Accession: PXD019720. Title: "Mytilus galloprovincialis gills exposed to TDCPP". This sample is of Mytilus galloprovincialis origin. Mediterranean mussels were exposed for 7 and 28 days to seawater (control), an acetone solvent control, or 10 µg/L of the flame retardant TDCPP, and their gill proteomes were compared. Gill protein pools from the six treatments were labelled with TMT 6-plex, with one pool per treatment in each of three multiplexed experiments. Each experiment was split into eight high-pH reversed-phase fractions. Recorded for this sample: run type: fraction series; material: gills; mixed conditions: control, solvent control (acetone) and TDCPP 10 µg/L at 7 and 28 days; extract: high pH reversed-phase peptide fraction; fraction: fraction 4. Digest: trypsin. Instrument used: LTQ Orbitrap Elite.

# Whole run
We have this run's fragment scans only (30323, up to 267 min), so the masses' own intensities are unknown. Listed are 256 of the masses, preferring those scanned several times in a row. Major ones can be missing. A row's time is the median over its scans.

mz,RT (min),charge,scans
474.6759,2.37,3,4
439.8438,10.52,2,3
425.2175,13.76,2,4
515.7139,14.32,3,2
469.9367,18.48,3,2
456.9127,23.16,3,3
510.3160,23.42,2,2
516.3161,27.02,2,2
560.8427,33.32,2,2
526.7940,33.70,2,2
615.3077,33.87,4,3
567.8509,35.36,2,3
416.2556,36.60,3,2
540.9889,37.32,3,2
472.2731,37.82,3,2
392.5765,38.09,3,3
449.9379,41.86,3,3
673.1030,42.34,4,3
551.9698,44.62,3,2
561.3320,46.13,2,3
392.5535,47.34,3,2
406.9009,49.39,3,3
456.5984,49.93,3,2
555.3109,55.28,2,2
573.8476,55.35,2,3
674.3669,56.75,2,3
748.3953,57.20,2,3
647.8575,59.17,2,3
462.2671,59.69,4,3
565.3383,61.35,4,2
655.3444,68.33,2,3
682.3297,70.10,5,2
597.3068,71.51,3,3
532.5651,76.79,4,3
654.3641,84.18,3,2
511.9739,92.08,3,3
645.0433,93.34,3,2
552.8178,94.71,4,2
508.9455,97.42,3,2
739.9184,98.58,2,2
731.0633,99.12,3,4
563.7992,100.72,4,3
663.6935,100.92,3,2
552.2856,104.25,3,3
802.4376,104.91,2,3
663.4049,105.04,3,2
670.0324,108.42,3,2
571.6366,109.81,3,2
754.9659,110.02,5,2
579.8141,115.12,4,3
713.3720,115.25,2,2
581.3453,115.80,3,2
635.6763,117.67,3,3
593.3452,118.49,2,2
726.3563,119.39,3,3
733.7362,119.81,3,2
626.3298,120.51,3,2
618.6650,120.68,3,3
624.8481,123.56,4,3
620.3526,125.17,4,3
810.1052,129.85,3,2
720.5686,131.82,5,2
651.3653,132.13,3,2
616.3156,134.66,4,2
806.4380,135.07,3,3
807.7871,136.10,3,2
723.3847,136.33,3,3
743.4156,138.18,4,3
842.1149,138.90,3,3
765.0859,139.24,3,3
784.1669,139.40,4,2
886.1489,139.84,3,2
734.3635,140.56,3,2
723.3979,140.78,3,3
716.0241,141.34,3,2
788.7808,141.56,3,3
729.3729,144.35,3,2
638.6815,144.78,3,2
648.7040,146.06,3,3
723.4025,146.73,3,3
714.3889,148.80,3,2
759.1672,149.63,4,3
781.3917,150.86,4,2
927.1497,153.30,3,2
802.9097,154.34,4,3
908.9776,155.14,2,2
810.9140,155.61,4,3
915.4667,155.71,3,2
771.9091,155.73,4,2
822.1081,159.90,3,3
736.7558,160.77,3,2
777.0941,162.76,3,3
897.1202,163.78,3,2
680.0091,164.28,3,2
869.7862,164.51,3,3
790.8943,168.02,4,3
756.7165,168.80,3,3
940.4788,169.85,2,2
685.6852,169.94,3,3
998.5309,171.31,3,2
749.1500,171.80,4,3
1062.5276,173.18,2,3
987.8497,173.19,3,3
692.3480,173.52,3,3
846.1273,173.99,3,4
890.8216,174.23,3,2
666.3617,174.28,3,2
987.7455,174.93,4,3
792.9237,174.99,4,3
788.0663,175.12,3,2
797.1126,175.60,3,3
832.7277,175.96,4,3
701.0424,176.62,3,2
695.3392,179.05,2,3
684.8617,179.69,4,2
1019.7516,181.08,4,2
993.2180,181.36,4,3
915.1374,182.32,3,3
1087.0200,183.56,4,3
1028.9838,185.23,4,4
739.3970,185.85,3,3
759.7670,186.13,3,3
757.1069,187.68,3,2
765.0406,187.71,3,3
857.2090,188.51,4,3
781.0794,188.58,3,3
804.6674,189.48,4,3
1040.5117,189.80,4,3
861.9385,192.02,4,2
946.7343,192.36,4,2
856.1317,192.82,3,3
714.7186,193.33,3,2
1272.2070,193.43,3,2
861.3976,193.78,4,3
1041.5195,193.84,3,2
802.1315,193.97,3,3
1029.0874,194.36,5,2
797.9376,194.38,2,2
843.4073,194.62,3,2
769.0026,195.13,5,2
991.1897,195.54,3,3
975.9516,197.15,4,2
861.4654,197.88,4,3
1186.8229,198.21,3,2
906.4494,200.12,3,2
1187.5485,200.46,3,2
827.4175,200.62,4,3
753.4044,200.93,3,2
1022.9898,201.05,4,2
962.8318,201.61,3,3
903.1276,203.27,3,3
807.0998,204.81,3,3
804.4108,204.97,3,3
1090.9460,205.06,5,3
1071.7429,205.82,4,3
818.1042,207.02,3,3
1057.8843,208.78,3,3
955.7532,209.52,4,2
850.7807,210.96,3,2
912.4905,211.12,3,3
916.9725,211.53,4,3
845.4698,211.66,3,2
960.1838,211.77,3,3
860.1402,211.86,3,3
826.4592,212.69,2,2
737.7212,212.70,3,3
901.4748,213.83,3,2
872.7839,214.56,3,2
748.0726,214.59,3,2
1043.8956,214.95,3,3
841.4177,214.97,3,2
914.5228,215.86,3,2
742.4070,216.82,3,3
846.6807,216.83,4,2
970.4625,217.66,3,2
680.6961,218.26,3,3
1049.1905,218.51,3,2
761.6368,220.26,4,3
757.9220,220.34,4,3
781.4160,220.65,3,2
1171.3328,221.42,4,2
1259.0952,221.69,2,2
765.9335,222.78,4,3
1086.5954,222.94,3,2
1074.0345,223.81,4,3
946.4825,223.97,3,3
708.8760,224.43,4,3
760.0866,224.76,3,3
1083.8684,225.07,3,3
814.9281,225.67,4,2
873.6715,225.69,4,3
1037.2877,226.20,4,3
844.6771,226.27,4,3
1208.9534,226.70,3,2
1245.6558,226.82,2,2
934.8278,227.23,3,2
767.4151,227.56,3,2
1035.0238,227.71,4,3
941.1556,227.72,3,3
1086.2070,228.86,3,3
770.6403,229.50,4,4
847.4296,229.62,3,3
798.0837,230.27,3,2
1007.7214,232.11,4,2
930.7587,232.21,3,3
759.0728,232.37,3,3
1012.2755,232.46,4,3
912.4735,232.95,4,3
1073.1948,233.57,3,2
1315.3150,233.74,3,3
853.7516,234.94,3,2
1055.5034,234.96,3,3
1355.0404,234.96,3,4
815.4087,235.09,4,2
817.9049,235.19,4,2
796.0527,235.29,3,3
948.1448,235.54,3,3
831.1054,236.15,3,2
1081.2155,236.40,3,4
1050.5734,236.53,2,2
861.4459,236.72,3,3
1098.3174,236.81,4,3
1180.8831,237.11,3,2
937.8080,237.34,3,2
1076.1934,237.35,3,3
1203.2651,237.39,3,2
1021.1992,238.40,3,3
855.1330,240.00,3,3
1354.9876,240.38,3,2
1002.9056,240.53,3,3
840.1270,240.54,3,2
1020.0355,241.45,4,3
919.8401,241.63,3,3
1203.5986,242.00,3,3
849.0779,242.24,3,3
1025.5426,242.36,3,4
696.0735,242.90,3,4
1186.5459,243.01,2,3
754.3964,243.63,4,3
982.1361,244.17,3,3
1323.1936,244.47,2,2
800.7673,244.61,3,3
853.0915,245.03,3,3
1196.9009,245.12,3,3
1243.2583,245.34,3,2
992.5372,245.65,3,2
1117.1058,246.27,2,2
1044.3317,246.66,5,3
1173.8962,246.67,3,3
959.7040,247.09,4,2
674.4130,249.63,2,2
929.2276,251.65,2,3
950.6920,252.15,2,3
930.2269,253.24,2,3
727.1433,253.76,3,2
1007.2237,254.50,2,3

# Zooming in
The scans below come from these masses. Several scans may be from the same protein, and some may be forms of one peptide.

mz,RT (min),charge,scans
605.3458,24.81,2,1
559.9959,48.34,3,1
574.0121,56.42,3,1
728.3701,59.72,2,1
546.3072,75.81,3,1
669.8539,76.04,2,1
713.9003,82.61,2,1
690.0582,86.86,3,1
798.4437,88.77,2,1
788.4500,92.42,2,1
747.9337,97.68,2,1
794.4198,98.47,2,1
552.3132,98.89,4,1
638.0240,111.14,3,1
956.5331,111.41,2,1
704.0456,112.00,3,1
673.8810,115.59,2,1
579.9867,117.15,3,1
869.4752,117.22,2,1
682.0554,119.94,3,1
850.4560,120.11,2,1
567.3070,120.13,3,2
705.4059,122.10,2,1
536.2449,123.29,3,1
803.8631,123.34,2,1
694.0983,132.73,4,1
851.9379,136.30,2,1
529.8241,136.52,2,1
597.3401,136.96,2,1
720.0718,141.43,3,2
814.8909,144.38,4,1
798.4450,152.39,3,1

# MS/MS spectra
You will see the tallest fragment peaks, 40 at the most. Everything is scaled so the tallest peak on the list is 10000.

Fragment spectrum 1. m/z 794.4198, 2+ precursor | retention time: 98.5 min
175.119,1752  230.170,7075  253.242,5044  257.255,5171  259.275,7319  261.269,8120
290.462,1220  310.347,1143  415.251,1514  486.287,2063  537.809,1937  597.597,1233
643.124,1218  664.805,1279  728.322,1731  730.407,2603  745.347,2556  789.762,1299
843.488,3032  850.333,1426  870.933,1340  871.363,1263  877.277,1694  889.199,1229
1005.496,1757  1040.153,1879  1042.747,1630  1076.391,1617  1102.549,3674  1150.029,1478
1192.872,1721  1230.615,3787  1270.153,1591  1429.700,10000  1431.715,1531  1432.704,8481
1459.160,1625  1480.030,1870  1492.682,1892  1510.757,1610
Ranking:
- (+229.16)-QGAPFLPSQEER 95%
Peak assignments:
175.119,1752(y1)  230.170,7075(intact tag)  253.242,5044(?)  257.255,5171(?)  259.275,7319(?)  261.269,8120(?)
290.462,1220(?)  310.347,1143(?)  415.251,1514(b2)  486.287,2063(b3)  537.809,1937(?)  597.597,1233(?)
643.124,1218(?)  664.805,1279(?)  728.322,1731(y6-NH3)  730.407,2603(b5)  745.347,2556(y6)  789.762,1299(?)
843.488,3032(b6)  850.333,1426(?)  870.933,1340(?)  871.363,1263(?)  877.277,1694(?)  889.199,1229(?)
1005.496,1757(y8)  1040.153,1879(?)  1042.747,1630(?)  1076.391,1617(?)  1102.549,3674(y9)  1150.029,1478(?)
1192.872,1721(?)  1230.615,3787(y11)  1270.153,1591(?)  1429.700,10000(?)  1431.715,1531(?)  1432.704,8481(?)
1459.160,1625(?)  1480.030,1870(?)  1492.682,1892(?)  1510.757,1610(?)

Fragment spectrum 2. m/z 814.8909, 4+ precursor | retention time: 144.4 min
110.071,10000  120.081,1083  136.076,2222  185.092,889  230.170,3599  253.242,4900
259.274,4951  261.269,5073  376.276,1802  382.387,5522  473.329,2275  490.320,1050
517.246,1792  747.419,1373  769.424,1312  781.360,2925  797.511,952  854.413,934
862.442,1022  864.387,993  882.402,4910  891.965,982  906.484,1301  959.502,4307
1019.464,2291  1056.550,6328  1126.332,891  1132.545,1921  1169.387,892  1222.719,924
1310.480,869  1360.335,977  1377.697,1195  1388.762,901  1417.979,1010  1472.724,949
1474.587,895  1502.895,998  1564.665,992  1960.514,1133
Ranking:
- (+229.16)-DGDTYTHIC(+57.02)QYFVHYAPPDEQNK(+229.16) 99%
Peak assignments:
110.071,10000(imm H)  120.081,1083(imm F)  136.076,2222(imm Y)  185.092,889(?)  230.170,3599(intact tag)  253.242,4900(?)
259.274,4951(?)  261.269,5073(?)  376.276,1802(y1)  382.387,5522(?)  473.329,2275(?)  490.320,1050(y2)
517.246,1792(b3)  747.419,1373(y4)  769.424,1312(?)  781.360,2925(b5)  797.511,952(?)  854.413,934(a6)
862.442,1022(y5)  864.387,993(b6-H2O)  882.402,4910(b6)  891.965,982(?)  906.484,1301(?)  959.502,4307(y6)
1019.464,2291(b7)  1056.550,6328(y7)  1126.332,891(?)  1132.545,1921(b8)  1169.387,892(?)  1222.719,924(?)
1310.480,869(?)  1360.335,977(?)  1377.697,1195(?)  1388.762,901(?)  1417.979,1010(?)  1472.724,949(?)
1474.587,895(?)  1502.895,998(?)  1564.665,992(?)  1960.514,1133(?)

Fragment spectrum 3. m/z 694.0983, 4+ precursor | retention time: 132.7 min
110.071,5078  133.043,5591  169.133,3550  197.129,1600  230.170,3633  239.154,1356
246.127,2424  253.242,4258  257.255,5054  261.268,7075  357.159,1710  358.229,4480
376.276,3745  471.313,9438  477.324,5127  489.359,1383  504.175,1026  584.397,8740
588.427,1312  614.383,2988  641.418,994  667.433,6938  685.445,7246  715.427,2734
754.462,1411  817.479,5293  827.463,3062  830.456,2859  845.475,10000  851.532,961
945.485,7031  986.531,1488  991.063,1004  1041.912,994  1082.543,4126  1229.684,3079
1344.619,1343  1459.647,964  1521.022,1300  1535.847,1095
Ranking:
- (+229.16)-QLLTC(+57.02)PVC(+57.02)LDDFHDDTHTK(+229.16) 99%
Peak assignments:
110.071,5078(imm H)  133.043,5591(imm C(cam))  169.133,3550(PV-CO internal)  197.129,1600(PV internal)  230.170,3633(intact tag)  239.154,1356(?)
246.127,2424(?)  253.242,4258(?)  257.255,5054(?)  261.268,7075(?)  357.159,1710(C(+57.02)PV internal)  358.229,4480(b1)
376.276,3745(y1)  471.313,9438(b2)  477.324,5127(y2)  489.359,1383(?)  504.175,1026(C(+57.02)LDD internal)  584.397,8740(b3)
588.427,1312(?)  614.383,2988(y3)  641.418,994(?)  667.433,6938(b4-H2O)  685.445,7246(b4)  715.427,2734(y4)
754.462,1411(?)  817.479,5293(a5)  827.463,3062(b5-H2O)  830.456,2859(y5)  845.475,10000(b5)  851.532,961(?)
945.485,7031(y6)  986.531,1488(?)  991.063,1004(?)  1041.912,994(?)  1082.543,4126(y7)  1229.684,3079(?)
1344.619,1343(?)  1459.647,964(?)  1521.022,1300(?)  1535.847,1095(?)

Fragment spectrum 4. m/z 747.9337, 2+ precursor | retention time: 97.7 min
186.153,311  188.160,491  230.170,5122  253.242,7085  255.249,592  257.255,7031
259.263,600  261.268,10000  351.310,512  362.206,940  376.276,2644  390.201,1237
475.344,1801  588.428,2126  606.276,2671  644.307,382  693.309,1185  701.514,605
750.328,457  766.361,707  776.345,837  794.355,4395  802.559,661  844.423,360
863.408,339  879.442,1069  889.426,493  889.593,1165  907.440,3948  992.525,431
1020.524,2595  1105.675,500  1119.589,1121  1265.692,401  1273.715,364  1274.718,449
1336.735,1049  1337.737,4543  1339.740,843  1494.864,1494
Ranking:
- (+229.16)-C(+57.02)TDSTIIVK(+229.16) 99%
Peak assignments:
186.153,311(?)  188.160,491(?)  230.170,5122(intact tag)  253.242,7085(?)  255.249,592(?)  257.255,7031(?)
259.263,600(?)  261.268,10000(?)  351.310,512(?)  362.206,940(a1)  376.276,2644(y1)  390.201,1237(b1)
475.344,1801(y2)  588.428,2126(y3)  606.276,2671(b3)  644.307,382(?)  693.309,1185(b4)  701.514,605(y4)
750.328,457(?)  766.361,707(a5)  776.345,837(b5-H2O)  794.355,4395(b5)  802.559,661(y5)  844.423,360(?)
863.408,339(?)  879.442,1069(a6)  889.426,493(b6-H2O)  889.593,1165(y6)  907.440,3948(b6)  992.525,431(a7)
1020.524,2595(b7)  1105.675,500(y8)  1119.589,1121(b8)  1265.692,401(?)  1273.715,364(?)  1274.718,449(?)
1336.735,1049(?)  1337.737,4543(?)  1339.740,843(?)  1494.864,1494(precursor)

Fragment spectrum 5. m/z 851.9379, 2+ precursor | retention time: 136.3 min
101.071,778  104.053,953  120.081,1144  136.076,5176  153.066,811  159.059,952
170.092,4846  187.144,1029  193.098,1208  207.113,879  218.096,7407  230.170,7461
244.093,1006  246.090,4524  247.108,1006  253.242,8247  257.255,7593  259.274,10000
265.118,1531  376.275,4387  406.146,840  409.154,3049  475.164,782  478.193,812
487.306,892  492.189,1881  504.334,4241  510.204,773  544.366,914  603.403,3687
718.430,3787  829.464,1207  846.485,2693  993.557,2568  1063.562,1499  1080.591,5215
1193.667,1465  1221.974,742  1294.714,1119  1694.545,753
Ranking:
- NMYTISFQDVQK(+229.16) 99%
Peak assignments:
101.071,778(imm Q)  104.053,953(imm M)  120.081,1144(imm F)  136.076,5176(imm Y)  153.066,811(?)  159.059,952(?)
170.092,4846(?)  187.144,1029(?)  193.098,1208(?)  207.113,879(?)  218.096,7407(a2)  230.170,7461(intact tag)
244.093,1006(QD internal)  246.090,4524(b2)  247.108,1006(YT-H2O internal)  253.242,8247(?)  257.255,7593(?)  259.274,10000(?)
265.118,1531(YT internal)  376.275,4387(y1)  406.146,840(?)  409.154,3049(b3)  475.164,782(?)  478.193,812(SFQD internal)
487.306,892(y2-NH3)  492.189,1881(b4-H2O)  504.334,4241(y2)  510.204,773(b4)  544.366,914(?)  603.403,3687(y3)
718.430,3787(y4)  829.464,1207(y5-NH3)  846.485,2693(y5)  993.557,2568(y6)  1063.562,1499(y7-NH3)  1080.591,5215(y7)
1193.667,1465(y8)  1221.974,742(?)  1294.714,1119(y9)  1694.545,753(?)

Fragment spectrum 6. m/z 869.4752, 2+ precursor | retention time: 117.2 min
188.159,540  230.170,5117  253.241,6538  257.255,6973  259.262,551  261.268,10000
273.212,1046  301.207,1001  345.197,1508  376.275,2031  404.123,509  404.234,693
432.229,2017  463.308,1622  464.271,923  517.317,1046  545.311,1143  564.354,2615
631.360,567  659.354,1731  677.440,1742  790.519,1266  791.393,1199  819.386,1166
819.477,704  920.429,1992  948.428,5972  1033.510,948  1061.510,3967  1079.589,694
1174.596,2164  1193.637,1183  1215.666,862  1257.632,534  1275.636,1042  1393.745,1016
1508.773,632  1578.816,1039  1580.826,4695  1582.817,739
Ranking:
- (+229.16)-DSLNC(+57.02)EIITSK(+229.16) 99%
Peak assignments:
188.159,540(?)  230.170,5117(intact tag)  253.241,6538(?)  257.255,6973(?)  259.262,551(?)  261.268,10000(?)
273.212,1046(?)  301.207,1001(?)  345.197,1508(b1)  376.275,2031(y1)  404.123,509(NC(+57.02)E internal)  404.234,693(a2)
432.229,2017(b2)  463.308,1622(y2)  464.271,923(?)  517.317,1046(a3)  545.311,1143(b3)  564.354,2615(y3)
631.360,567(a4)  659.354,1731(b4)  677.440,1742(y4)  790.519,1266(y5)  791.393,1199(a5)  819.386,1166(b5)
819.477,704(?)  920.429,1992(a6)  948.428,5972(b6)  1033.510,948(a7)  1061.510,3967(b7)  1079.589,694(y7)
1174.596,2164(b8)  1193.637,1183(y8)  1215.666,862(?)  1257.632,534(b9-H2O)  1275.636,1042(b9)  1393.745,1016(y10)
1508.773,632(?)  1578.816,1039(?)  1580.826,4695(?)  1582.817,739(?)

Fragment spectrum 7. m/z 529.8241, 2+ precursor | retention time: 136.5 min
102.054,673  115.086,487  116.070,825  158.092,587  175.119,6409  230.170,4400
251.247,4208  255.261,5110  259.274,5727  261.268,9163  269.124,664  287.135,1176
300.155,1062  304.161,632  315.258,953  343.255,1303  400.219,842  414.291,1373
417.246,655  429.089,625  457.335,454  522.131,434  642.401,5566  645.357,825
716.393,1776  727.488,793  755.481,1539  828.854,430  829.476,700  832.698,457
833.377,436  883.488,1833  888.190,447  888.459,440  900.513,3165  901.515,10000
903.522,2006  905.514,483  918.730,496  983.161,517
Ranking:
- (+229.16)-LADLIER 30%
- (+229.16)-LADLLER 30%
- (+229.16)-IADIIER 10%
- something unlisted 30%
The I/L forms fit the peaks equally well.
Peak assignments (best match):
102.054,673(imm E)  115.086,487(?)  116.070,825(?)  158.092,587(y1-NH3)  175.119,6409(y1)  230.170,4400(intact tag)
251.247,4208(?)  255.261,5110(?)  259.274,5727(?)  261.268,9163(?)  269.124,664(?)  287.135,1176(y2-NH3)
300.155,1062(ADL internal)  304.161,632(y2)  315.258,953(a1)  343.255,1303(b1)  400.219,842(y3-NH3)  414.291,1373(b2)
417.246,655(y3)  429.089,625(?)  457.335,454(?)  522.131,434(?)  642.401,5566(b4)  645.357,825(y5)
716.393,1776(y6)  727.488,793(a5)  755.481,1539(b5)  828.854,430(?)  829.476,700(?)  832.698,457(?)
833.377,436(?)  883.488,1833(?)  888.190,447(?)  888.459,440(?)  900.513,3165(?)  901.515,10000(?)
903.522,2006(?)  905.514,483(?)  918.730,496(?)  983.161,517(?)

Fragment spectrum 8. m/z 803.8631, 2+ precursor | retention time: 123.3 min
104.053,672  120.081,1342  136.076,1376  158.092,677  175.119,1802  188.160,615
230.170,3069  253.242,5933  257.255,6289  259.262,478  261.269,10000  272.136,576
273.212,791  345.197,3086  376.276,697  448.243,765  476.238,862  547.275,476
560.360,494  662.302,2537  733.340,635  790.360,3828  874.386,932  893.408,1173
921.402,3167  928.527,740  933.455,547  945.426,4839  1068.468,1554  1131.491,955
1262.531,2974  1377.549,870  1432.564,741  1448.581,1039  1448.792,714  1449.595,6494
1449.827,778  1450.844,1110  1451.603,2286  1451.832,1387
Ranking:
- (+229.16)-DMADAGMFYSNR 99%
Peak assignments:
104.053,672(imm M)  120.081,1342(imm F)  136.076,1376(imm Y)  158.092,677(y1-NH3)  175.119,1802(y1)  188.160,615(?)
230.170,3069(intact tag)  253.242,5933(?)  257.255,6289(?)  259.262,478(?)  261.269,10000(?)  272.136,576(y2-NH3)
273.212,791(?)  345.197,3086(b1)  376.276,697(?)  448.243,765(a2)  476.238,862(b2)  547.275,476(b3)
560.360,494(?)  662.302,2537(b4)  733.340,635(b5)  790.360,3828(b6)  874.386,932(y7)  893.408,1173(a7)
921.402,3167(b7)  928.527,740(?)  933.455,547(?)  945.426,4839(y8)  1068.468,1554(b8)  1131.491,955(y10)
1262.531,2974(y11)  1377.549,870(?)  1432.564,741(?)  1448.581,1039(?)  1448.792,714(?)  1449.595,6494(?)
1449.827,778(?)  1450.844,1110(?)  1451.603,2286(?)  1451.832,1387(?)

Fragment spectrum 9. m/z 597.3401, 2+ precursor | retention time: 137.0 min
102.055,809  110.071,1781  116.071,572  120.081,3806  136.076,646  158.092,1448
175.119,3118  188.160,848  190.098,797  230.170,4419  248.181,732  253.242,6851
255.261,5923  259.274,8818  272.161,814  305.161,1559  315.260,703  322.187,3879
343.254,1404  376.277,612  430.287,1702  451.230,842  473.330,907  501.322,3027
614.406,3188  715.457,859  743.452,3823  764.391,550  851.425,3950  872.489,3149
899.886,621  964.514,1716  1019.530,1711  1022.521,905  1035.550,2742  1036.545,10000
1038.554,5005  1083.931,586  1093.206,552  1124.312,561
Ranking:
- (+229.16)-LSALEEFR 99%
Peak assignments:
102.055,809(imm E)  110.071,1781(?)  116.071,572(?)  120.081,3806(imm F)  136.076,646(?)  158.092,1448(y1-NH3)
175.119,3118(y1)  188.160,848(?)  190.098,797(?)  230.170,4419(intact tag)  248.181,732(?)  253.242,6851(?)
255.261,5923(?)  259.274,8818(?)  272.161,814(SAL internal)  305.161,1559(y2-NH3)  315.260,703(a1)  322.187,3879(y2)
343.254,1404(b1)  376.277,612(?)  430.287,1702(b2)  451.230,842(y3)  473.330,907(a3)  501.322,3027(b3)
614.406,3188(b4)  715.457,859(a5)  743.452,3823(b5)  764.391,550(y6)  851.425,3950(y7)  872.489,3149(b6)
899.886,621(?)  964.514,1716(?)  1019.530,1711(?)  1022.521,905(?)  1035.550,2742(?)  1036.545,10000(?)
1038.554,5005(?)  1083.931,586(?)  1093.206,552(?)  1124.312,561(?)

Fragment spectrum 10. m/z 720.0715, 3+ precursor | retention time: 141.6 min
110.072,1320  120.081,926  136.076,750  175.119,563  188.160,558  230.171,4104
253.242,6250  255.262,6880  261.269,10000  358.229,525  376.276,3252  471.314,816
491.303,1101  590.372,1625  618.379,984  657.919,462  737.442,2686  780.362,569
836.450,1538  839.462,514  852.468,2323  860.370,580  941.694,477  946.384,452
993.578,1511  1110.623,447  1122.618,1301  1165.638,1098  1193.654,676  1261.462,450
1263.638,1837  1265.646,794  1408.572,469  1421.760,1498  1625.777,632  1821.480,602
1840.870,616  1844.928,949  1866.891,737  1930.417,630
Ranking:
- (+229.16)-GK(+229.16)FSDEAIDFVDK(+229.16) 99%
Peak assignments:
110.072,1320(?)  120.081,926(imm F)  136.076,750(?)  175.119,563(?)  188.160,558(?)  230.171,4104(intact tag)
253.242,6250(?)  255.262,6880(?)  261.269,10000(?)  358.229,525(?)  376.276,3252(y1)  471.314,816(?)
491.303,1101(y2)  590.372,1625(y3)  618.379,984(?)  657.919,462(?)  737.442,2686(y4)  780.362,569(?)
836.450,1538(?)  839.462,514(?)  852.468,2323(y5)  860.370,580(?)  941.694,477(?)  946.384,452(?)
993.578,1511(b5)  1110.623,447(?)  1122.618,1301(b6)  1165.638,1098(y8)  1193.654,676(b7)  1261.462,450(?)
1263.638,1837(y9-NH3)  1265.646,794(?)  1408.572,469(?)  1421.760,1498(b9)  1625.777,632(?)  1821.480,602(?)
1840.870,616(?)  1844.928,949(?)  1866.891,737(?)  1930.417,630(?)

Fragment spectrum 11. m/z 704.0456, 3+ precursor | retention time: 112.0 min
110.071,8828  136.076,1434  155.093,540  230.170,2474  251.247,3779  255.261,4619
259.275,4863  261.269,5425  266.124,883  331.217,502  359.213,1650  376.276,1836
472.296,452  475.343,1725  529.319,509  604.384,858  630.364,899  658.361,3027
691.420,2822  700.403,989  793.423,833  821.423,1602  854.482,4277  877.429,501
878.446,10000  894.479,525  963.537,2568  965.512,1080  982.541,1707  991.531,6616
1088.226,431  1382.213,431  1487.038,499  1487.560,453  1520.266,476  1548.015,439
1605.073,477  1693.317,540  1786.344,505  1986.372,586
Ranking:
- (+229.16)-ELGEYGLHQYSEVK(+229.16) 99%
Peak assignments:
110.071,8828(imm H)  136.076,1434(imm Y)  155.093,540(?)  230.170,2474(intact tag)  251.247,3779(?)  255.261,4619(?)
259.275,4863(?)  261.269,5425(?)  266.124,883(HQ internal)  331.217,502(a1)  359.213,1650(b1)  376.276,1836(y1)
472.296,452(b2)  475.343,1725(y2)  529.319,509(b3)  604.384,858(y3)  630.364,899(a4)  658.361,3027(b4)
691.420,2822(y4)  700.403,989(?)  793.423,833(?)  821.423,1602(b5)  854.482,4277(y5)  877.429,501(?)
878.446,10000(b6)  894.479,525(?)  963.537,2568(a7)  965.512,1080(y6-NH3)  982.541,1707(y6)  991.531,6616(b7)
1088.226,431(?)  1382.213,431(?)  1487.038,499(?)  1487.560,453(?)  1520.266,476(?)  1548.015,439(?)
1605.073,477(?)  1693.317,540(?)  1786.344,505(?)  1986.372,586(?)

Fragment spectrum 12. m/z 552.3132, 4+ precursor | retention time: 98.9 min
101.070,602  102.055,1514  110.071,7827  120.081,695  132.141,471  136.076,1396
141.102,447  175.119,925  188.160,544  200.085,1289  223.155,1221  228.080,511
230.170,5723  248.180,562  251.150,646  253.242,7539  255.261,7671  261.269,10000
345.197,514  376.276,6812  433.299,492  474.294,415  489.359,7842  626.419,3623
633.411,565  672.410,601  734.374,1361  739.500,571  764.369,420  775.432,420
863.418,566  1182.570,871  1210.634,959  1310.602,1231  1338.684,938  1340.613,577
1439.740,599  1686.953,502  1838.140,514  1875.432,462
Ranking:
- (+229.16)-DSEK(+229.16)YEQELHLK(+229.16) 99%
Peak assignments:
101.070,602(imm Q)  102.055,1514(imm E)  110.071,7827(imm H)  120.081,695(?)  132.141,471(?)  136.076,1396(imm Y)
141.102,447(?)  175.119,925(?)  188.160,544(?)  200.085,1289(?)  223.155,1221(?)  228.080,511(?)
230.170,5723(intact tag)  248.180,562(?)  251.150,646(?)  253.242,7539(?)  255.261,7671(?)  261.269,10000(?)
345.197,514(b1)  376.276,6812(y1)  433.299,492(?)  474.294,415(?)  489.359,7842(y2)  626.419,3623(y3)
633.411,565(?)  672.410,601(?)  734.374,1361(b8++)  739.500,571(y4)  764.369,420(?)  775.432,420(?)
863.418,566(?)  1182.570,871(?)  1210.634,959(b6)  1310.602,1231(?)  1338.684,938(b7)  1340.613,577(?)
1439.740,599(?)  1686.953,502(?)  1838.140,514(?)  1875.432,462(?)

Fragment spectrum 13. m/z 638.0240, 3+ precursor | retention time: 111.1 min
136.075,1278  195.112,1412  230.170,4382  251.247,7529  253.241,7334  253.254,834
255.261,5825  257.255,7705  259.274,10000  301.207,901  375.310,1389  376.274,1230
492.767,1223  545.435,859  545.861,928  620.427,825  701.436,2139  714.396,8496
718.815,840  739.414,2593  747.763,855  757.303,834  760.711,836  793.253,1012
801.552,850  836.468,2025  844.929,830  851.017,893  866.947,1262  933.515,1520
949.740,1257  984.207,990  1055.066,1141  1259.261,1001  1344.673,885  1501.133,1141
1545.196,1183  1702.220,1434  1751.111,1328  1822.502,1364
Ranking:
- (+229.16)-AVGQEPPAPPSEFK(+229.16) 90%
Peak assignments:
136.075,1278(?)  195.112,1412(?)  230.170,4382(intact tag)  251.247,7529(?)  253.241,7334(?)  253.254,834(?)
255.261,5825(?)  257.255,7705(?)  259.274,10000(?)  301.207,901(b1)  375.310,1389(?)  376.274,1230(y1)
492.767,1223(?)  545.435,859(?)  545.861,928(?)  620.427,825(?)  701.436,2139(?)  714.396,8496(b5)
718.815,840(?)  739.414,2593(y4)  747.763,855(?)  757.303,834(?)  760.711,836(?)  793.253,1012(?)
801.552,850(?)  836.468,2025(y5)  844.929,830(?)  851.017,893(?)  866.947,1262(?)  933.515,1520(y6)
949.740,1257(?)  984.207,990(?)  1055.066,1141(?)  1259.261,1001(?)  1344.673,885(?)  1501.133,1141(?)
1545.196,1183(?)  1702.220,1434(?)  1751.111,1328(?)  1822.502,1364(?)

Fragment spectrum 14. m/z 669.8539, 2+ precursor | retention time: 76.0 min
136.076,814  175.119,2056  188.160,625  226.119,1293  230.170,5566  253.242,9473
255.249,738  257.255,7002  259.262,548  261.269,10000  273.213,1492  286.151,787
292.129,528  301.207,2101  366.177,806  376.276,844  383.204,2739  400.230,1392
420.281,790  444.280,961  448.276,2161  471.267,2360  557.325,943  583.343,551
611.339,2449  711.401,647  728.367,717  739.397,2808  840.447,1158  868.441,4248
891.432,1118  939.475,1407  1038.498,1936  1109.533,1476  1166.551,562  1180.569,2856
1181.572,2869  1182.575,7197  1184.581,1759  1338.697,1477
Ranking:
- (+229.16)-AFYQEAPQR 99%
Peak assignments:
136.076,814(imm Y)  175.119,2056(y1)  188.160,625(?)  226.119,1293(?)  230.170,5566(intact tag)  253.242,9473(?)
255.249,738(?)  257.255,7002(?)  259.262,548(?)  261.269,10000(?)  273.213,1492(a1)  286.151,787(y2-NH3)
292.129,528(?)  301.207,2101(b1)  366.177,806(?)  376.276,844(?)  383.204,2739(y3-NH3)  400.230,1392(y3)
420.281,790(a2)  444.280,961(?)  448.276,2161(b2)  471.267,2360(y4)  557.325,943(?)  583.343,551(a3)
611.339,2449(b3)  711.401,647(a4)  728.367,717(y6)  739.397,2808(b4)  840.447,1158(a5)  868.441,4248(b5)
891.432,1118(y7)  939.475,1407(b6)  1038.498,1936(y8)  1109.533,1476(?)  1166.551,562(?)  1180.569,2856(?)
1181.572,2869(?)  1182.575,7197(?)  1184.581,1759(?)  1338.697,1477(precursor)

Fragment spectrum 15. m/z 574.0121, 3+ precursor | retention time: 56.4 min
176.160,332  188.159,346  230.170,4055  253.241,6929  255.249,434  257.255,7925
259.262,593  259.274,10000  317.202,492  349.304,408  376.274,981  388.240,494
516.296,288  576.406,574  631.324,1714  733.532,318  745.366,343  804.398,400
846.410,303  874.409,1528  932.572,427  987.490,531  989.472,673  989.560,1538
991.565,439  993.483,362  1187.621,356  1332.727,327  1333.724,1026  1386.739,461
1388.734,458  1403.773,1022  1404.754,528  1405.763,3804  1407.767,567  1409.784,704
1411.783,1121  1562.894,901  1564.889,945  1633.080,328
Ranking:
- (+229.16)-SAQDNEIK(+229.16)K(+229.16) 90%
Peak assignments:
176.160,332(?)  188.159,346(?)  230.170,4055(intact tag)  253.241,6929(?)  255.249,434(?)  257.255,7925(?)
259.262,593(?)  259.274,10000(?)  317.202,492(b1)  349.304,408(?)  376.274,981(y1)  388.240,494(b2)
516.296,288(b3)  576.406,574(?)  631.324,1714(b4)  733.532,318(y2)  745.366,343(b5)  804.398,400(?)
846.410,303(a6)  874.409,1528(b6)  932.572,427(?)  987.490,531(b7)  989.472,673(?)  989.560,1538(?)
991.565,439(?)  993.483,362(?)  1187.621,356(?)  1332.727,327(?)  1333.724,1026(?)  1386.739,461(?)
1388.734,458(?)  1403.773,1022(?)  1404.754,528(?)  1405.763,3804(?)  1407.767,567(?)  1409.784,704(?)
1411.783,1121(?)  1562.894,901(?)  1564.889,945(?)  1633.080,328(?)

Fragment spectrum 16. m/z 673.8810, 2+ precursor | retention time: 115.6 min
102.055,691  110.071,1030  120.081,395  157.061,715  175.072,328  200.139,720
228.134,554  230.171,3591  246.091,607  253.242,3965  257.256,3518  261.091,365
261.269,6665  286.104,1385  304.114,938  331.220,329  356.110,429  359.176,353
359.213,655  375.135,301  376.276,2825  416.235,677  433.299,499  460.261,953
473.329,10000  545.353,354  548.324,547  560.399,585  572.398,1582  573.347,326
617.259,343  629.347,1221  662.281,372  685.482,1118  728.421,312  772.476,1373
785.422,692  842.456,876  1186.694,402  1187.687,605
Ranking:
- SSEMNILVPK(+229.16) 99%
Peak assignments:
102.055,691(imm E)  110.071,1030(?)  120.081,395(?)  157.061,715(b2-H2O)  175.072,328(b2)  200.139,720(?)
228.134,554(?)  230.171,3591(intact tag)  246.091,607(?)  253.242,3965(?)  257.256,3518(?)  261.091,365(?)
261.269,6665(?)  286.104,1385(b3-H2O)  304.114,938(b3)  331.220,329(?)  356.110,429(?)  359.176,353(MNI internal)
359.213,655(?)  375.135,301(EMN internal)  376.276,2825(y1)  416.235,677(?)  433.299,499(?)  460.261,953(?)
473.329,10000(y2)  545.353,354(?)  548.324,547(?)  560.399,585(?)  572.398,1582(y3)  573.347,326(?)
617.259,343(?)  629.347,1221(?)  662.281,372(b6)  685.482,1118(y4)  728.421,312(?)  772.476,1373(?)
785.422,692(?)  842.456,876(?)  1186.694,402(?)  1187.687,605(?)

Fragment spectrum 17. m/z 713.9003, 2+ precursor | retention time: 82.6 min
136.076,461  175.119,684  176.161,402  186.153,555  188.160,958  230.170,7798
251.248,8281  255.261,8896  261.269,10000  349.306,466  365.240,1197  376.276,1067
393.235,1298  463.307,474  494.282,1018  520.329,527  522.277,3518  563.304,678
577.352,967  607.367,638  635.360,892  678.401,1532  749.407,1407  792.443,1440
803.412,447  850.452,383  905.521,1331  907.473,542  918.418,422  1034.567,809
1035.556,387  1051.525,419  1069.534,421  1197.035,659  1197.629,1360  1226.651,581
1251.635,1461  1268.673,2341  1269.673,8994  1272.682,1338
Ranking:
- (+229.16)-YELNTGGSK(+229.16) 99%
Peak assignments:
136.076,461(imm Y)  175.119,684(?)  176.161,402(?)  186.153,555(?)  188.160,958(?)  230.170,7798(intact tag)
251.248,8281(?)  255.261,8896(?)  261.269,10000(?)  349.306,466(?)  365.240,1197(a1)  376.276,1067(y1)
393.235,1298(b1)  463.307,474(y2)  494.282,1018(a2)  520.329,527(y3)  522.277,3518(b2)  563.304,678(?)
577.352,967(y4)  607.367,638(a3)  635.360,892(b3)  678.401,1532(y5)  749.407,1407(b4)  792.443,1440(y6)
803.412,447(?)  850.452,383(b5)  905.521,1331(y7)  907.473,542(b6)  918.418,422(?)  1034.567,809(y8)
1035.556,387(?)  1051.525,419(b8)  1069.534,421(?)  1197.035,659(?)  1197.629,1360(?)  1226.651,581(?)
1251.635,1461(?)  1268.673,2341(?)  1269.673,8994(?)  1272.682,1338(?)

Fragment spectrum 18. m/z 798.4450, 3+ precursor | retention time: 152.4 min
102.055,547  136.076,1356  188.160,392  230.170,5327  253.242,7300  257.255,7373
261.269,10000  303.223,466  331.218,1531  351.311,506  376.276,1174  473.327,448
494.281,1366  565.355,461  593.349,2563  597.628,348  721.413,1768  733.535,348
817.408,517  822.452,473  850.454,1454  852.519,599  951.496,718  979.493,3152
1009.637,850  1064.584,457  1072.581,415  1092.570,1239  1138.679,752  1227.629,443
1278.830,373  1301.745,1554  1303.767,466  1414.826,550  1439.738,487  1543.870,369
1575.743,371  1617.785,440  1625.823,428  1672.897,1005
Ranking:
- (+229.16)-TYVQEEIYEEFK(+229.16)K(+229.16) 99%
Peak assignments:
102.055,547(imm E)  136.076,1356(imm Y)  188.160,392(?)  230.170,5327(intact tag)  253.242,7300(?)  257.255,7373(?)
261.269,10000(?)  303.223,466(a1)  331.218,1531(b1)  351.311,506(?)  376.276,1174(y1)  473.327,448(?)
494.281,1366(b2)  565.355,461(a3)  593.349,2563(b3)  597.628,348(?)  721.413,1768(b4)  733.535,348(y2)
817.408,517(?)  822.452,473(a5)  850.454,1454(b5)  852.519,599(?)  951.496,718(a6)  979.493,3152(b6)
1009.637,850(y4)  1064.584,457(a7)  1072.581,415(?)  1092.570,1239(b7)  1138.679,752(y5)  1227.629,443(?)
1278.830,373(?)  1301.745,1554(y6)  1303.767,466(?)  1414.826,550(y7)  1439.738,487(?)  1543.870,369(y8)
1575.743,371(?)  1617.785,440(?)  1625.823,428(?)  1672.897,1005(y9)

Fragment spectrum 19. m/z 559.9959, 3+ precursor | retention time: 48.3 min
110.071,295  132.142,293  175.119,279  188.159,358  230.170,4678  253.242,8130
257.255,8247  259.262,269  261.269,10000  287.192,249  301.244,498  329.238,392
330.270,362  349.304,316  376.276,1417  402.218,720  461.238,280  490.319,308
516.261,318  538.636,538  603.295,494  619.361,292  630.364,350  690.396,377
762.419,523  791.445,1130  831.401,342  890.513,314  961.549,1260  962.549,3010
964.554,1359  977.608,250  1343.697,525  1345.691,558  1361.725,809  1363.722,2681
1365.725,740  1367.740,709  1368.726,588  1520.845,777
Ranking:
- (+229.16)-GDNSVENK(+229.16)K(+229.16) 90%
Peak assignments:
110.071,295(?)  132.142,293(?)  175.119,279(?)  188.159,358(?)  230.170,4678(intact tag)  253.242,8130(?)
257.255,8247(?)  259.262,269(?)  261.269,10000(?)  287.192,249(b1)  301.244,498(?)  329.238,392(?)
330.270,362(?)  349.304,316(?)  376.276,1417(y1)  402.218,720(b2)  461.238,280(?)  490.319,308(?)
516.261,318(b3)  538.636,538(?)  603.295,494(b4)  619.361,292(?)  630.364,350(?)  690.396,377(?)
762.419,523(?)  791.445,1130(?)  831.401,342(b6)  890.513,314(?)  961.549,1260(?)  962.549,3010(?)
964.554,1359(?)  977.608,250(?)  1343.697,525(?)  1345.691,558(?)  1361.725,809(?)  1363.722,2681(?)
1365.725,740(?)  1367.740,709(?)  1368.726,588(?)  1520.845,777(?)

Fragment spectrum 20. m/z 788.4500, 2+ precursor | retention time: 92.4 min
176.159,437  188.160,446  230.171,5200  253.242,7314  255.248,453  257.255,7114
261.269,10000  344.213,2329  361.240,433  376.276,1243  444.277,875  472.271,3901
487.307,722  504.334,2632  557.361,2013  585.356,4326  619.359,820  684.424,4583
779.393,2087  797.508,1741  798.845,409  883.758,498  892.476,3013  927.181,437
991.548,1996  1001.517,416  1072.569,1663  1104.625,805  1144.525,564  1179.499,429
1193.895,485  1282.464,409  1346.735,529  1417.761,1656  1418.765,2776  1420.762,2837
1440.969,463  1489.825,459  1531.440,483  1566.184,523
Ranking:
- (+229.16)-NQIVIC(+57.02)DQK(+229.16) 99%
Peak assignments:
176.159,437(?)  188.160,446(?)  230.171,5200(intact tag)  253.242,7314(?)  255.248,453(?)  257.255,7114(?)
261.269,10000(?)  344.213,2329(b1)  361.240,433(?)  376.276,1243(y1)  444.277,875(a2)  472.271,3901(b2)
487.307,722(y2-NH3)  504.334,2632(y2)  557.361,2013(a3)  585.356,4326(b3)  619.359,820(y3)  684.424,4583(b4)
779.393,2087(y4)  797.508,1741(b5)  798.845,409(?)  883.758,498(?)  892.476,3013(y5)  927.181,437(?)
991.548,1996(y6)  1001.517,416(?)  1072.569,1663(b7)  1104.625,805(y7)  1144.525,564(?)  1179.499,429(?)
1193.895,485(?)  1282.464,409(?)  1346.735,529(?)  1417.761,1656(?)  1418.765,2776(?)  1420.762,2837(?)
1440.969,463(?)  1489.825,459(?)  1531.440,483(?)  1566.184,523(?)

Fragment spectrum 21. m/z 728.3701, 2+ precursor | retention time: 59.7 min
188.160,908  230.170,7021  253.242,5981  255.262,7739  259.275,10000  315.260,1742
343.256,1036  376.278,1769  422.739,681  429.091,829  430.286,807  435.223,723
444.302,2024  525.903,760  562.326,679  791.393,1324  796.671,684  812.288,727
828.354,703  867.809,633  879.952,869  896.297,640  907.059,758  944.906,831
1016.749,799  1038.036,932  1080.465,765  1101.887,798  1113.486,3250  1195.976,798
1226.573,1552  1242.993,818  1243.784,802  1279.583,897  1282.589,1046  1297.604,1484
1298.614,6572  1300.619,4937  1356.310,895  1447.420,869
Ranking:
- (+229.16)-LSC(+57.02)SNC(+57.02)EK(+229.16) 50%
- something unlisted 50%
Peak assignments:
188.160,908(?)  230.170,7021(intact tag)  253.242,5981(?)  255.262,7739(?)  259.275,10000(?)  315.260,1742(a1)
343.256,1036(b1)  376.278,1769(y1)  422.739,681(?)  429.091,829(?)  430.286,807(b2)  435.223,723(?)
444.302,2024(?)  525.903,760(?)  562.326,679(a3)  791.393,1324(b5)  796.671,684(?)  812.288,727(?)
828.354,703(?)  867.809,633(?)  879.952,869(?)  896.297,640(?)  907.059,758(?)  944.906,831(?)
1016.749,799(?)  1038.036,932(?)  1080.465,765(b7)  1101.887,798(?)  1113.486,3250(y7)  1195.976,798(?)
1226.573,1552(?)  1242.993,818(?)  1243.784,802(?)  1279.583,897(?)  1282.589,1046(?)  1297.604,1484(?)
1298.614,6572(?)  1300.619,4937(?)  1356.310,895(?)  1447.420,869(?)

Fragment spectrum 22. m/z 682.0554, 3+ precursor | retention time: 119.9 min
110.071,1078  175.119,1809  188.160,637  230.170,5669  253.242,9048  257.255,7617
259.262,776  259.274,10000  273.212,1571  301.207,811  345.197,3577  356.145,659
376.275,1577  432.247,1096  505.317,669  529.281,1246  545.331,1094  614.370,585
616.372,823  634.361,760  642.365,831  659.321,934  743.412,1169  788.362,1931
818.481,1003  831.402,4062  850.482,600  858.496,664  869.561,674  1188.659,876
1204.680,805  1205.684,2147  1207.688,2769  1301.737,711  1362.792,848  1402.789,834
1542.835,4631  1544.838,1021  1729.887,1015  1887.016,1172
Ranking:
- (+229.16)-DPSITIK(+229.16)PEEMVAR 99%
Peak assignments:
110.071,1078(?)  175.119,1809(y1)  188.160,637(?)  230.170,5669(intact tag)  253.242,9048(?)  257.255,7617(?)
259.262,776(?)  259.274,10000(?)  273.212,1571(?)  301.207,811(?)  345.197,3577(b1)  356.145,659(?)
376.275,1577(?)  432.247,1096(?)  505.317,669(?)  529.281,1246(b3)  545.331,1094(?)  614.370,585(a4)
616.372,823(?)  634.361,760(?)  642.365,831(b4)  659.321,934(?)  743.412,1169(b5)  788.362,1931(?)
818.481,1003(?)  831.402,4062(y7)  850.482,600(?)  858.496,664(?)  869.561,674(?)  1188.659,876(y8)
1204.680,805(?)  1205.684,2147(?)  1207.688,2769(?)  1301.737,711(y9)  1362.792,848(?)  1402.789,834(y10)
1542.835,4631(?)  1544.838,1021(?)  1729.887,1015(?)  1887.016,1172(?)

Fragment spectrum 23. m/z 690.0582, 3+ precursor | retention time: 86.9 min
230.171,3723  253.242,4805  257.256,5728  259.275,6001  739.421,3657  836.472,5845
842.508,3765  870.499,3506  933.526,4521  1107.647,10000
Compared with scan 13, this peptide measures about 156.10 Da heavier. Shared peaks include scan 13's y4, y5 and y6. Moved by the same mass: that scan's b5 to 870.50 (b6 here).
Ranking:
- (+229.16)-RAVGQEPPAPPSEFK(+229.16) 90%
Peak assignments:
230.171,3723(intact tag)  253.242,4805(?)  257.256,5728(?)  259.275,6001(?)  739.421,3657(y4)  836.472,5845(y5)
842.508,3765(a6)  870.499,3506(b6)  933.526,4521(y6)  1107.647,10000(?)

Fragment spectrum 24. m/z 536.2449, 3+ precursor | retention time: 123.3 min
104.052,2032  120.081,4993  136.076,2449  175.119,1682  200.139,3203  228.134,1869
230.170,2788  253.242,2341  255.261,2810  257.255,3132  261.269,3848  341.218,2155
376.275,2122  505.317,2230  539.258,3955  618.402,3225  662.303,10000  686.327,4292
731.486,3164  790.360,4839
Same neutral mass as scan 8, in a different charge state and at about the same time. Shared peaks include scan 8's b4, b6 and y1.
Ranking:
- (+229.16)-DMADAGMFYSNR 90%
Peak assignments:
104.052,2032(imm M)  120.081,4993(imm F)  136.076,2449(imm Y)  175.119,1682(y1)  200.139,3203(?)  228.134,1869(?)
230.170,2788(intact tag)  253.242,2341(?)  255.261,2810(?)  257.255,3132(?)  261.269,3848(?)  341.218,2155(?)
376.275,2122(?)  505.317,2230(?)  539.258,3955(y4)  618.402,3225(?)  662.303,10000(b4)  686.327,4292(y5)
731.486,3164(?)  790.360,4839(b6)

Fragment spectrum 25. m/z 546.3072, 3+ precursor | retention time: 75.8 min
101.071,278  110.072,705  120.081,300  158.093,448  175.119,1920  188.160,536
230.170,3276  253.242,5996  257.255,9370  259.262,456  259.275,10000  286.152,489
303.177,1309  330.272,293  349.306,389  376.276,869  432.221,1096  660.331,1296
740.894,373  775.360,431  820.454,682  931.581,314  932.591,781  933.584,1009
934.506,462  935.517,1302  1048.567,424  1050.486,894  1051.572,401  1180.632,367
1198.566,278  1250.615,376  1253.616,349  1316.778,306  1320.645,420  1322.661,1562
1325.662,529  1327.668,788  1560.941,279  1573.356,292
Ranking:
- (+229.16)-K(+229.16)FQDLDEQR 98%
Peak assignments:
101.071,278(imm Q)  110.072,705(?)  120.081,300(imm F)  158.093,448(y1-NH3)  175.119,1920(y1)  188.160,536(?)
230.170,3276(intact tag)  253.242,5996(?)  257.255,9370(?)  259.262,456(?)  259.275,10000(?)  286.152,489(y2-NH3)
303.177,1309(y2)  330.272,293(?)  349.306,389(?)  376.276,869(?)  432.221,1096(y3)  660.331,1296(y5)
740.894,373(?)  775.360,431(y6)  820.454,682(?)  931.581,314(?)  932.591,781(?)  933.584,1009(?)
934.506,462(?)  935.517,1302(?)  1048.567,424(?)  1050.486,894(y8)  1051.572,401(?)  1180.632,367(?)
1198.566,278(?)  1250.615,376(?)  1253.616,349(?)  1316.778,306(?)  1320.645,420(?)  1322.661,1562(?)
1325.662,529(?)  1327.668,788(?)  1560.941,279(?)  1573.356,292(?)

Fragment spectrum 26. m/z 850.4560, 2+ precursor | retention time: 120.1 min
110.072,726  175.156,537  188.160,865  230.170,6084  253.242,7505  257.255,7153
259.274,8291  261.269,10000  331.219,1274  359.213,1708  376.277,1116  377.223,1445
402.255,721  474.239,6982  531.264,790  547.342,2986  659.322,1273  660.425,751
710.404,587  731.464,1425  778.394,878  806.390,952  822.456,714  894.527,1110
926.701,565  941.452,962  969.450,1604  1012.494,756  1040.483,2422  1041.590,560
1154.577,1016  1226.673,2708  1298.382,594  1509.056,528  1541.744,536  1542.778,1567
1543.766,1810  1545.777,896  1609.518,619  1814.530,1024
Ranking:
- (+229.16)-EN(+0.98)GQFYAIGNK(+229.16) 99%
Peak assignments:
110.072,726(?)  175.156,537(?)  188.160,865(?)  230.170,6084(intact tag)  253.242,7505(?)  257.255,7153(?)
259.274,8291(?)  261.269,10000(?)  331.219,1274(a1)  359.213,1708(b1)  376.277,1116(y1)  377.223,1445(?)
402.255,721(?)  474.239,6982(b2)  531.264,790(b3)  547.342,2986(y3)  659.322,1273(b4)  660.425,751(y4)
710.404,587(?)  731.464,1425(y5)  778.394,878(a5)  806.390,952(b5)  822.456,714(?)  894.527,1110(y6)
926.701,565(?)  941.452,962(a6)  969.450,1604(b6)  1012.494,756(a7)  1040.483,2422(b7)  1041.590,560(y7)
1154.577,1016(?)  1226.673,2708(y9)  1298.382,594(?)  1509.056,528(?)  1541.744,536(?)  1542.778,1567(?)
1543.766,1810(?)  1545.777,896(?)  1609.518,619(?)  1814.530,1024(?)

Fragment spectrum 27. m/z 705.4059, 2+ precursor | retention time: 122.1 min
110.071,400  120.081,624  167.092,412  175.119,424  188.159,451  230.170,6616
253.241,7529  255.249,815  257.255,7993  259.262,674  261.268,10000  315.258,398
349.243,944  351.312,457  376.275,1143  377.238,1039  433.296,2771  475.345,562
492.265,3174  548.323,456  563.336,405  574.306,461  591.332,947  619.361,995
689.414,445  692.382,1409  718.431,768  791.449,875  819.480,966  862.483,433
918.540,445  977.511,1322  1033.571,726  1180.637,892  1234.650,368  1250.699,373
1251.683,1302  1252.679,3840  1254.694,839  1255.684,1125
Ranking:
- (+229.16)-FDVTVADGK(+229.16) 99%
Peak assignments:
110.071,400(?)  120.081,624(imm F)  167.092,412(?)  175.119,424(?)  188.159,451(?)  230.170,6616(intact tag)
253.241,7529(?)  255.249,815(?)  257.255,7993(?)  259.262,674(?)  261.268,10000(?)  315.258,398(?)
349.243,944(a1)  351.312,457(?)  376.275,1143(y1)  377.238,1039(b1)  433.296,2771(y2)  475.345,562(?)
492.265,3174(b2)  548.323,456(y3)  563.336,405(a3)  574.306,461(?)  591.332,947(b3)  619.361,995(y4)
689.414,445(?)  692.382,1409(b4)  718.431,768(y5)  791.449,875(b5)  819.480,966(y6)  862.483,433(b6)
918.540,445(y7)  977.511,1322(b7)  1033.571,726(y8)  1180.637,892(?)  1234.650,368(?)  1250.699,373(?)
1251.683,1302(?)  1252.679,3840(?)  1254.694,839(?)  1255.684,1125(?)

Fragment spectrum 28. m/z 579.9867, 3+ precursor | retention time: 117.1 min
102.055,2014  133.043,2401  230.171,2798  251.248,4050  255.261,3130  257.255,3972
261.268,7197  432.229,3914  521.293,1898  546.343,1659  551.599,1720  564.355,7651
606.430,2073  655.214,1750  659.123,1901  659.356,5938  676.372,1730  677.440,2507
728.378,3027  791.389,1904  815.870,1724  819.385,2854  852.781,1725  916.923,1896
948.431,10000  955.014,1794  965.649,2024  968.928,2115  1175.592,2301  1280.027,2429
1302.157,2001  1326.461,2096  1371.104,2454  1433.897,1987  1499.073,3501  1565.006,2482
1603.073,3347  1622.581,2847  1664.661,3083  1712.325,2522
Same neutral mass as scan 6, in a different charge state and at about the same time. Recurring here: scan 6's b2, b4, b5, b6, y3 and y4.
Ranking:
- (+229.16)-DSLNC(+57.02)EIITSK(+229.16) 99%
Peak assignments:
102.055,2014(imm E)  133.043,2401(imm C(cam))  230.171,2798(intact tag)  251.248,4050(?)  255.261,3130(?)  257.255,3972(?)
261.268,7197(?)  432.229,3914(b2)  521.293,1898(?)  546.343,1659(y3-H2O)  551.599,1720(?)  564.355,7651(y3)
606.430,2073(?)  655.214,1750(?)  659.123,1901(?)  659.356,5938(b4)  676.372,1730(?)  677.440,2507(y4)
728.378,3027(?)  791.389,1904(a5)  815.870,1724(?)  819.385,2854(b5)  852.781,1725(?)  916.923,1896(?)
948.431,10000(b6)  955.014,1794(?)  965.649,2024(?)  968.928,2115(?)  1175.592,2301(?)  1280.027,2429(?)
1302.157,2001(?)  1326.461,2096(?)  1371.104,2454(?)  1433.897,1987(?)  1499.073,3501(?)  1565.006,2482(?)
1603.073,3347(?)  1622.581,2847(?)  1664.661,3083(?)  1712.325,2522(?)

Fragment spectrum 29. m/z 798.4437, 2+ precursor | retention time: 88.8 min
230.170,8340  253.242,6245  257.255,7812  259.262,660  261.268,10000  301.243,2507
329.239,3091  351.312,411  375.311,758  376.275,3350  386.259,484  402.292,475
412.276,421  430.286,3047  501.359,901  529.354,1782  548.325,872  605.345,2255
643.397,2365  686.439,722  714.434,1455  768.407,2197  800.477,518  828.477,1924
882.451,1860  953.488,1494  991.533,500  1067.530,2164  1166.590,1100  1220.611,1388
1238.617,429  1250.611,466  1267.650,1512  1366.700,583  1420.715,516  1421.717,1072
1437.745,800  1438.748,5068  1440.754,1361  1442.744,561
Ranking:
- (+229.16)-VTVNANYGGDK(+229.16) 99%
Peak assignments:
230.170,8340(intact tag)  253.242,6245(?)  257.255,7812(?)  259.262,660(?)  261.268,10000(?)  301.243,2507(a1)
329.239,3091(b1)  351.312,411(?)  375.311,758(?)  376.275,3350(y1)  386.259,484(?)  402.292,475(a2)
412.276,421(b2-H2O)  430.286,3047(b2)  501.359,901(a3)  529.354,1782(b3)  548.325,872(y3)  605.345,2255(y4)
643.397,2365(b4)  686.439,722(a5)  714.434,1455(b5)  768.407,2197(y5)  800.477,518(a6)  828.477,1924(b6)
882.451,1860(y6)  953.488,1494(y7)  991.533,500(b7)  1067.530,2164(y8)  1166.590,1100(y9)  1220.611,1388(b10)
1238.617,429(?)  1250.611,466(y10-NH3)  1267.650,1512(y10)  1366.700,583(?)  1420.715,516(?)  1421.717,1072(?)
1437.745,800(?)  1438.748,5068(?)  1440.754,1361(?)  1442.744,561(?)

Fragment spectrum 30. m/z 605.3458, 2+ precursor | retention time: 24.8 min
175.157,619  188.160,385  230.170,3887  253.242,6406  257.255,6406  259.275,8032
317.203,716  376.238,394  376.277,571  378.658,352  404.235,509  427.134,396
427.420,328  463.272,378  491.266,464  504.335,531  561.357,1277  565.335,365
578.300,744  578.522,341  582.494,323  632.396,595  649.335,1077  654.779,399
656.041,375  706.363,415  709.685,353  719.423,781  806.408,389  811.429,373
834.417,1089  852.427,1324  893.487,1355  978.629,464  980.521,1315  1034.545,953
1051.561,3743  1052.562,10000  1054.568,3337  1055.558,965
Ranking:
- (+229.16)-SSSSAGQK(+229.16) 99%
Peak assignments:
175.157,619(?)  188.160,385(?)  230.170,3887(intact tag)  253.242,6406(?)  257.255,6406(?)  259.275,8032(?)
317.203,716(b1)  376.238,394(a2)  376.277,571(y1)  378.658,352(?)  404.235,509(b2)  427.134,396(?)
427.420,328(?)  463.272,378(a3)  491.266,464(b3)  504.335,531(y2)  561.357,1277(y3)  565.335,365(?)
578.300,744(b4)  578.522,341(?)  582.494,323(?)  632.396,595(y4)  649.335,1077(b5)  654.779,399(?)
656.041,375(?)  706.363,415(b6)  709.685,353(?)  719.423,781(y5)  806.408,389(?)  811.429,373(?)
834.417,1089(b7)  852.427,1324(?)  893.487,1355(y7)  978.629,464(?)  980.521,1315(?)  1034.545,953(?)
1051.561,3743(?)  1052.562,10000(?)  1054.568,3337(?)  1055.558,965(?)

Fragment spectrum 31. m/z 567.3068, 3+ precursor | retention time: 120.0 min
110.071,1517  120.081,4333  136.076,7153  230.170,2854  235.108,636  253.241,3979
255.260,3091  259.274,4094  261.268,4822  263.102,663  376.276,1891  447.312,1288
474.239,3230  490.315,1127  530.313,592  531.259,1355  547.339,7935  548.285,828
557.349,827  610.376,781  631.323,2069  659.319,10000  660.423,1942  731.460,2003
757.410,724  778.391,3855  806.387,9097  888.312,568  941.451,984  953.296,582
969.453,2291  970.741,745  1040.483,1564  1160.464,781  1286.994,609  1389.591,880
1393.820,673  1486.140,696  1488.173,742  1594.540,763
Same neutral mass as scan 26, at another charge and at about the same time. Recurring here: that scan's b4, b5, b6, b7, y1, y3, y4 and y5.
Ranking:
- (+229.16)-EN(+0.98)GQFYAIGNK(+229.16) 98%
Peak assignments:
110.071,1517(?)  120.081,4333(imm F)  136.076,7153(imm Y)  230.170,2854(intact tag)  235.108,636(YA internal)  253.241,3979(?)
255.260,3091(?)  259.274,4094(?)  261.268,4822(?)  263.102,663(?)  376.276,1891(y1)  447.312,1288(?)
474.239,3230(b2)  490.315,1127(y2)  530.313,592(y3-NH3)  531.259,1355(b3)  547.339,7935(y3)  548.285,828(?)
557.349,827(?)  610.376,781(?)  631.323,2069(a4)  659.319,10000(b4)  660.423,1942(y4)  731.460,2003(y5)
757.410,724(?)  778.391,3855(a5)  806.387,9097(b5)  888.312,568(?)  941.451,984(a6)  953.296,582(?)
969.453,2291(b6)  970.741,745(?)  1040.483,1564(b7)  1160.464,781(?)  1286.994,609(?)  1389.591,880(?)
1393.820,673(?)  1486.140,696(?)  1488.173,742(?)  1594.540,763(?)

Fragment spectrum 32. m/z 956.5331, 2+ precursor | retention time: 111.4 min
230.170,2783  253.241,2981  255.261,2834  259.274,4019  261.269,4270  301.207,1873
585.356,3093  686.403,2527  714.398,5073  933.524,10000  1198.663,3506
Same neutral mass as scan 13, at another charge and at about the same time. Shared peaks include scan 13's b1, b5 and y6.
Ranking:
- (+229.16)-AVGQEPPAPPSEFK(+229.16) 90%
Peak assignments:
230.170,2783(intact tag)  253.241,2981(?)  255.261,2834(?)  259.274,4019(?)  261.269,4270(?)  301.207,1873(b1)
585.356,3093(b4)  686.403,2527(a5)  714.398,5073(b5)  933.524,10000(y6)  1198.663,3506(y9)

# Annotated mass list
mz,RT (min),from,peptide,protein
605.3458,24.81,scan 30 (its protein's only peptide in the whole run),(+229.16)-SSSSAGQK(+229.16),Sec1 family domain-containing protein 1 (A0A8B6CFI8) (rests on one peptide)
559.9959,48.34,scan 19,(+229.16)-GDNSVENK(+229.16)K(+229.16),Rieske domain-containing protein (A0A8B6CDT6)
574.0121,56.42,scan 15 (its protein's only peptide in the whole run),(+229.16)-SAQDNEIK(+229.16)K(+229.16),DnaJ homolog subfamily A member 2 (A0A8B6CJG7) (rests on one peptide)
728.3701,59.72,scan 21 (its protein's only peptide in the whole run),(+229.16)-LSC(+57.02)SNC(+57.02)EK(+229.16) (uncertain),"Uncharacterized protein (A0A8B6H9P0), if the peptide is right (rests on one peptide)"
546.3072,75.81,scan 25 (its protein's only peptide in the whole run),(+229.16)-K(+229.16)FQDLDEQR,Proline-serine-threonine phosphatase interacting protein 2 (A0A8B6CUU3) (rests on one peptide)
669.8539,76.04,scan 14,(+229.16)-AFYQEAPQR,Transglutaminase-like domain-containing protein (A0A8B6H439)
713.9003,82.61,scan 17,(+229.16)-YELNTGGSK(+229.16),Uncharacterized protein (A0A8B6FDW1)
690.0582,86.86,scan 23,(+229.16)-RAVGQEPPAPPSEFK(+229.16),Transglutaminase-like domain-containing protein (A0A8B6H439)
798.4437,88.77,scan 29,(+229.16)-VTVNANYGGDK(+229.16),Transglutaminase-like domain-containing protein (A0A8B6H439)
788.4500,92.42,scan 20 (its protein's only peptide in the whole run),(+229.16)-NQIVIC(+57.02)DQK(+229.16),FK506-binding protein 4/5 (A0A8B6G5C9) (rests on one peptide)
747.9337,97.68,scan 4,(+229.16)-C(+57.02)TDSTIIVK(+229.16),Adenylyl cyclase-associated protein (A0A8B6D2D4)
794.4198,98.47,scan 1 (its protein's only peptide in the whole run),(+229.16)-QGAPFLPSQEER,MYND-type domain-containing protein (A0A8B6FE35) (rests on one peptide)
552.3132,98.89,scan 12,(+229.16)-DSEK(+229.16)YEQELHLK(+229.16),Uncharacterized protein (A0A8B6FDW1)
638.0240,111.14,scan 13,(+229.16)-AVGQEPPAPPSEFK(+229.16),Transglutaminase-like domain-containing protein (A0A8B6H439)
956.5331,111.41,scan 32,(+229.16)-AVGQEPPAPPSEFK(+229.16),Transglutaminase-like domain-containing protein (A0A8B6H439)
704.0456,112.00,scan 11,(+229.16)-ELGEYGLHQYSEVK(+229.16),Omega-crystallin (A0A8B6GKQ4)
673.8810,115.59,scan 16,SSEMNILVPK(+229.16),Adenylyl cyclase-associated protein (A0A8B6D2D4)
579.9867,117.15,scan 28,(+229.16)-DSLNC(+57.02)EIITSK(+229.16),Adenylyl cyclase-associated protein (A0A8B6D2D4)
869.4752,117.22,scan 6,(+229.16)-DSLNC(+57.02)EIITSK(+229.16),Adenylyl cyclase-associated protein (A0A8B6D2D4)
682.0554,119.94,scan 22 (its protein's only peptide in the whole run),(+229.16)-DPSITIK(+229.16)PEEMVAR,Uncharacterized protein (A0A8B6EA18) (rests on one peptide)
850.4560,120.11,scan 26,(+229.16)-EN(+0.98)GQFYAIGNK(+229.16),Rieske domain-containing protein (A0A8B6CDT6)
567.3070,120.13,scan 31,(+229.16)-EN(+0.98)GQFYAIGNK(+229.16),Rieske domain-containing protein (A0A8B6CDT6)
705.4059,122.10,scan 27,(+229.16)-FDVTVADGK(+229.16),Rieske domain-containing protein (A0A8B6CDT6)
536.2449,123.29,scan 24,(+229.16)-DMADAGMFYSNR,Adenylyl cyclase-associated protein (A0A8B6D2D4)
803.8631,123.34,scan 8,(+229.16)-DMADAGMFYSNR,Adenylyl cyclase-associated protein (A0A8B6D2D4)
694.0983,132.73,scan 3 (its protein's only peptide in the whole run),(+229.16)-QLLTC(+57.02)PVC(+57.02)LDDFHDDTHTK(+229.16),Tripartite motif-containing protein 2/3 (A0A8B6E6E7) (rests on one peptide)
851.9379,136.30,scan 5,NMYTISFQDVQK(+229.16),Transglutaminase-like domain-containing protein (A0A8B6H439)
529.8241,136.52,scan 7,(+229.16)-LADLIER (only a guess),"Omega-crystallin (A0A8B6GKQ4), if the peptide is right"
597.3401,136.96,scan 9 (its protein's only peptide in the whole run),(+229.16)-LSALEEFR,Cilia- and flagella-associated protein 157 (A0A8B6DUC5) (rests on one peptide)
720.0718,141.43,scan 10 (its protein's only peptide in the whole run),(+229.16)-GK(+229.16)FSDEAIDFVDK(+229.16),mitogen-activated protein kinase kinase (A0A8B6CWY2) (rests on one peptide)
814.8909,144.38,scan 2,(+229.16)-DGDTYTHIC(+57.02)QYFVHYAPPDEQNK(+229.16),Transglutaminase-like domain-containing protein (A0A8B6H439)
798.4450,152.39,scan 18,(+229.16)-TYVQEEIYEEFK(+229.16)K(+229.16),Omega-crystallin (A0A8B6GKQ4)

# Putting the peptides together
- Scans 2, 5, 13, 14, 23, 29 and 32: 6 peptides of Transglutaminase-like domain-containing protein (MGAL_10B086807, A0A8B6H439). These scans cover residues 88-99, 458-489, 604-618 and 1285-1295 of its 1306 residues.
- Scans 4, 6, 8, 16, 24 and 28: 4 peptides of Adenylyl cyclase-associated protein (MGAL_10B040903, A0A8B6D2D4). These scans cover residues 59-70, 270-278 and 337-357 of its 388 residues.
- Scans 11 and 18: 2 peptides of Omega-crystallin (MGAL_10B023521, A0A8B6GKQ4). These scans cover residues 303-315 and 471-484 of its 540 residues. Scan 7 may belong here too.
- Scans 12 and 17: 2 peptides of Uncharacterized protein (MGAL_10B040692, A0A8B6FDW1). These scans cover residues 9-17 and 101-112 of its 121 residues.
- Scans 19, 26, 27 and 31: 3 peptides of Rieske domain-containing protein (MGAL_10B086507, A0A8B6CDT6). These scans cover residues 66-74, 426-436 and 482-490 of its 939 residues.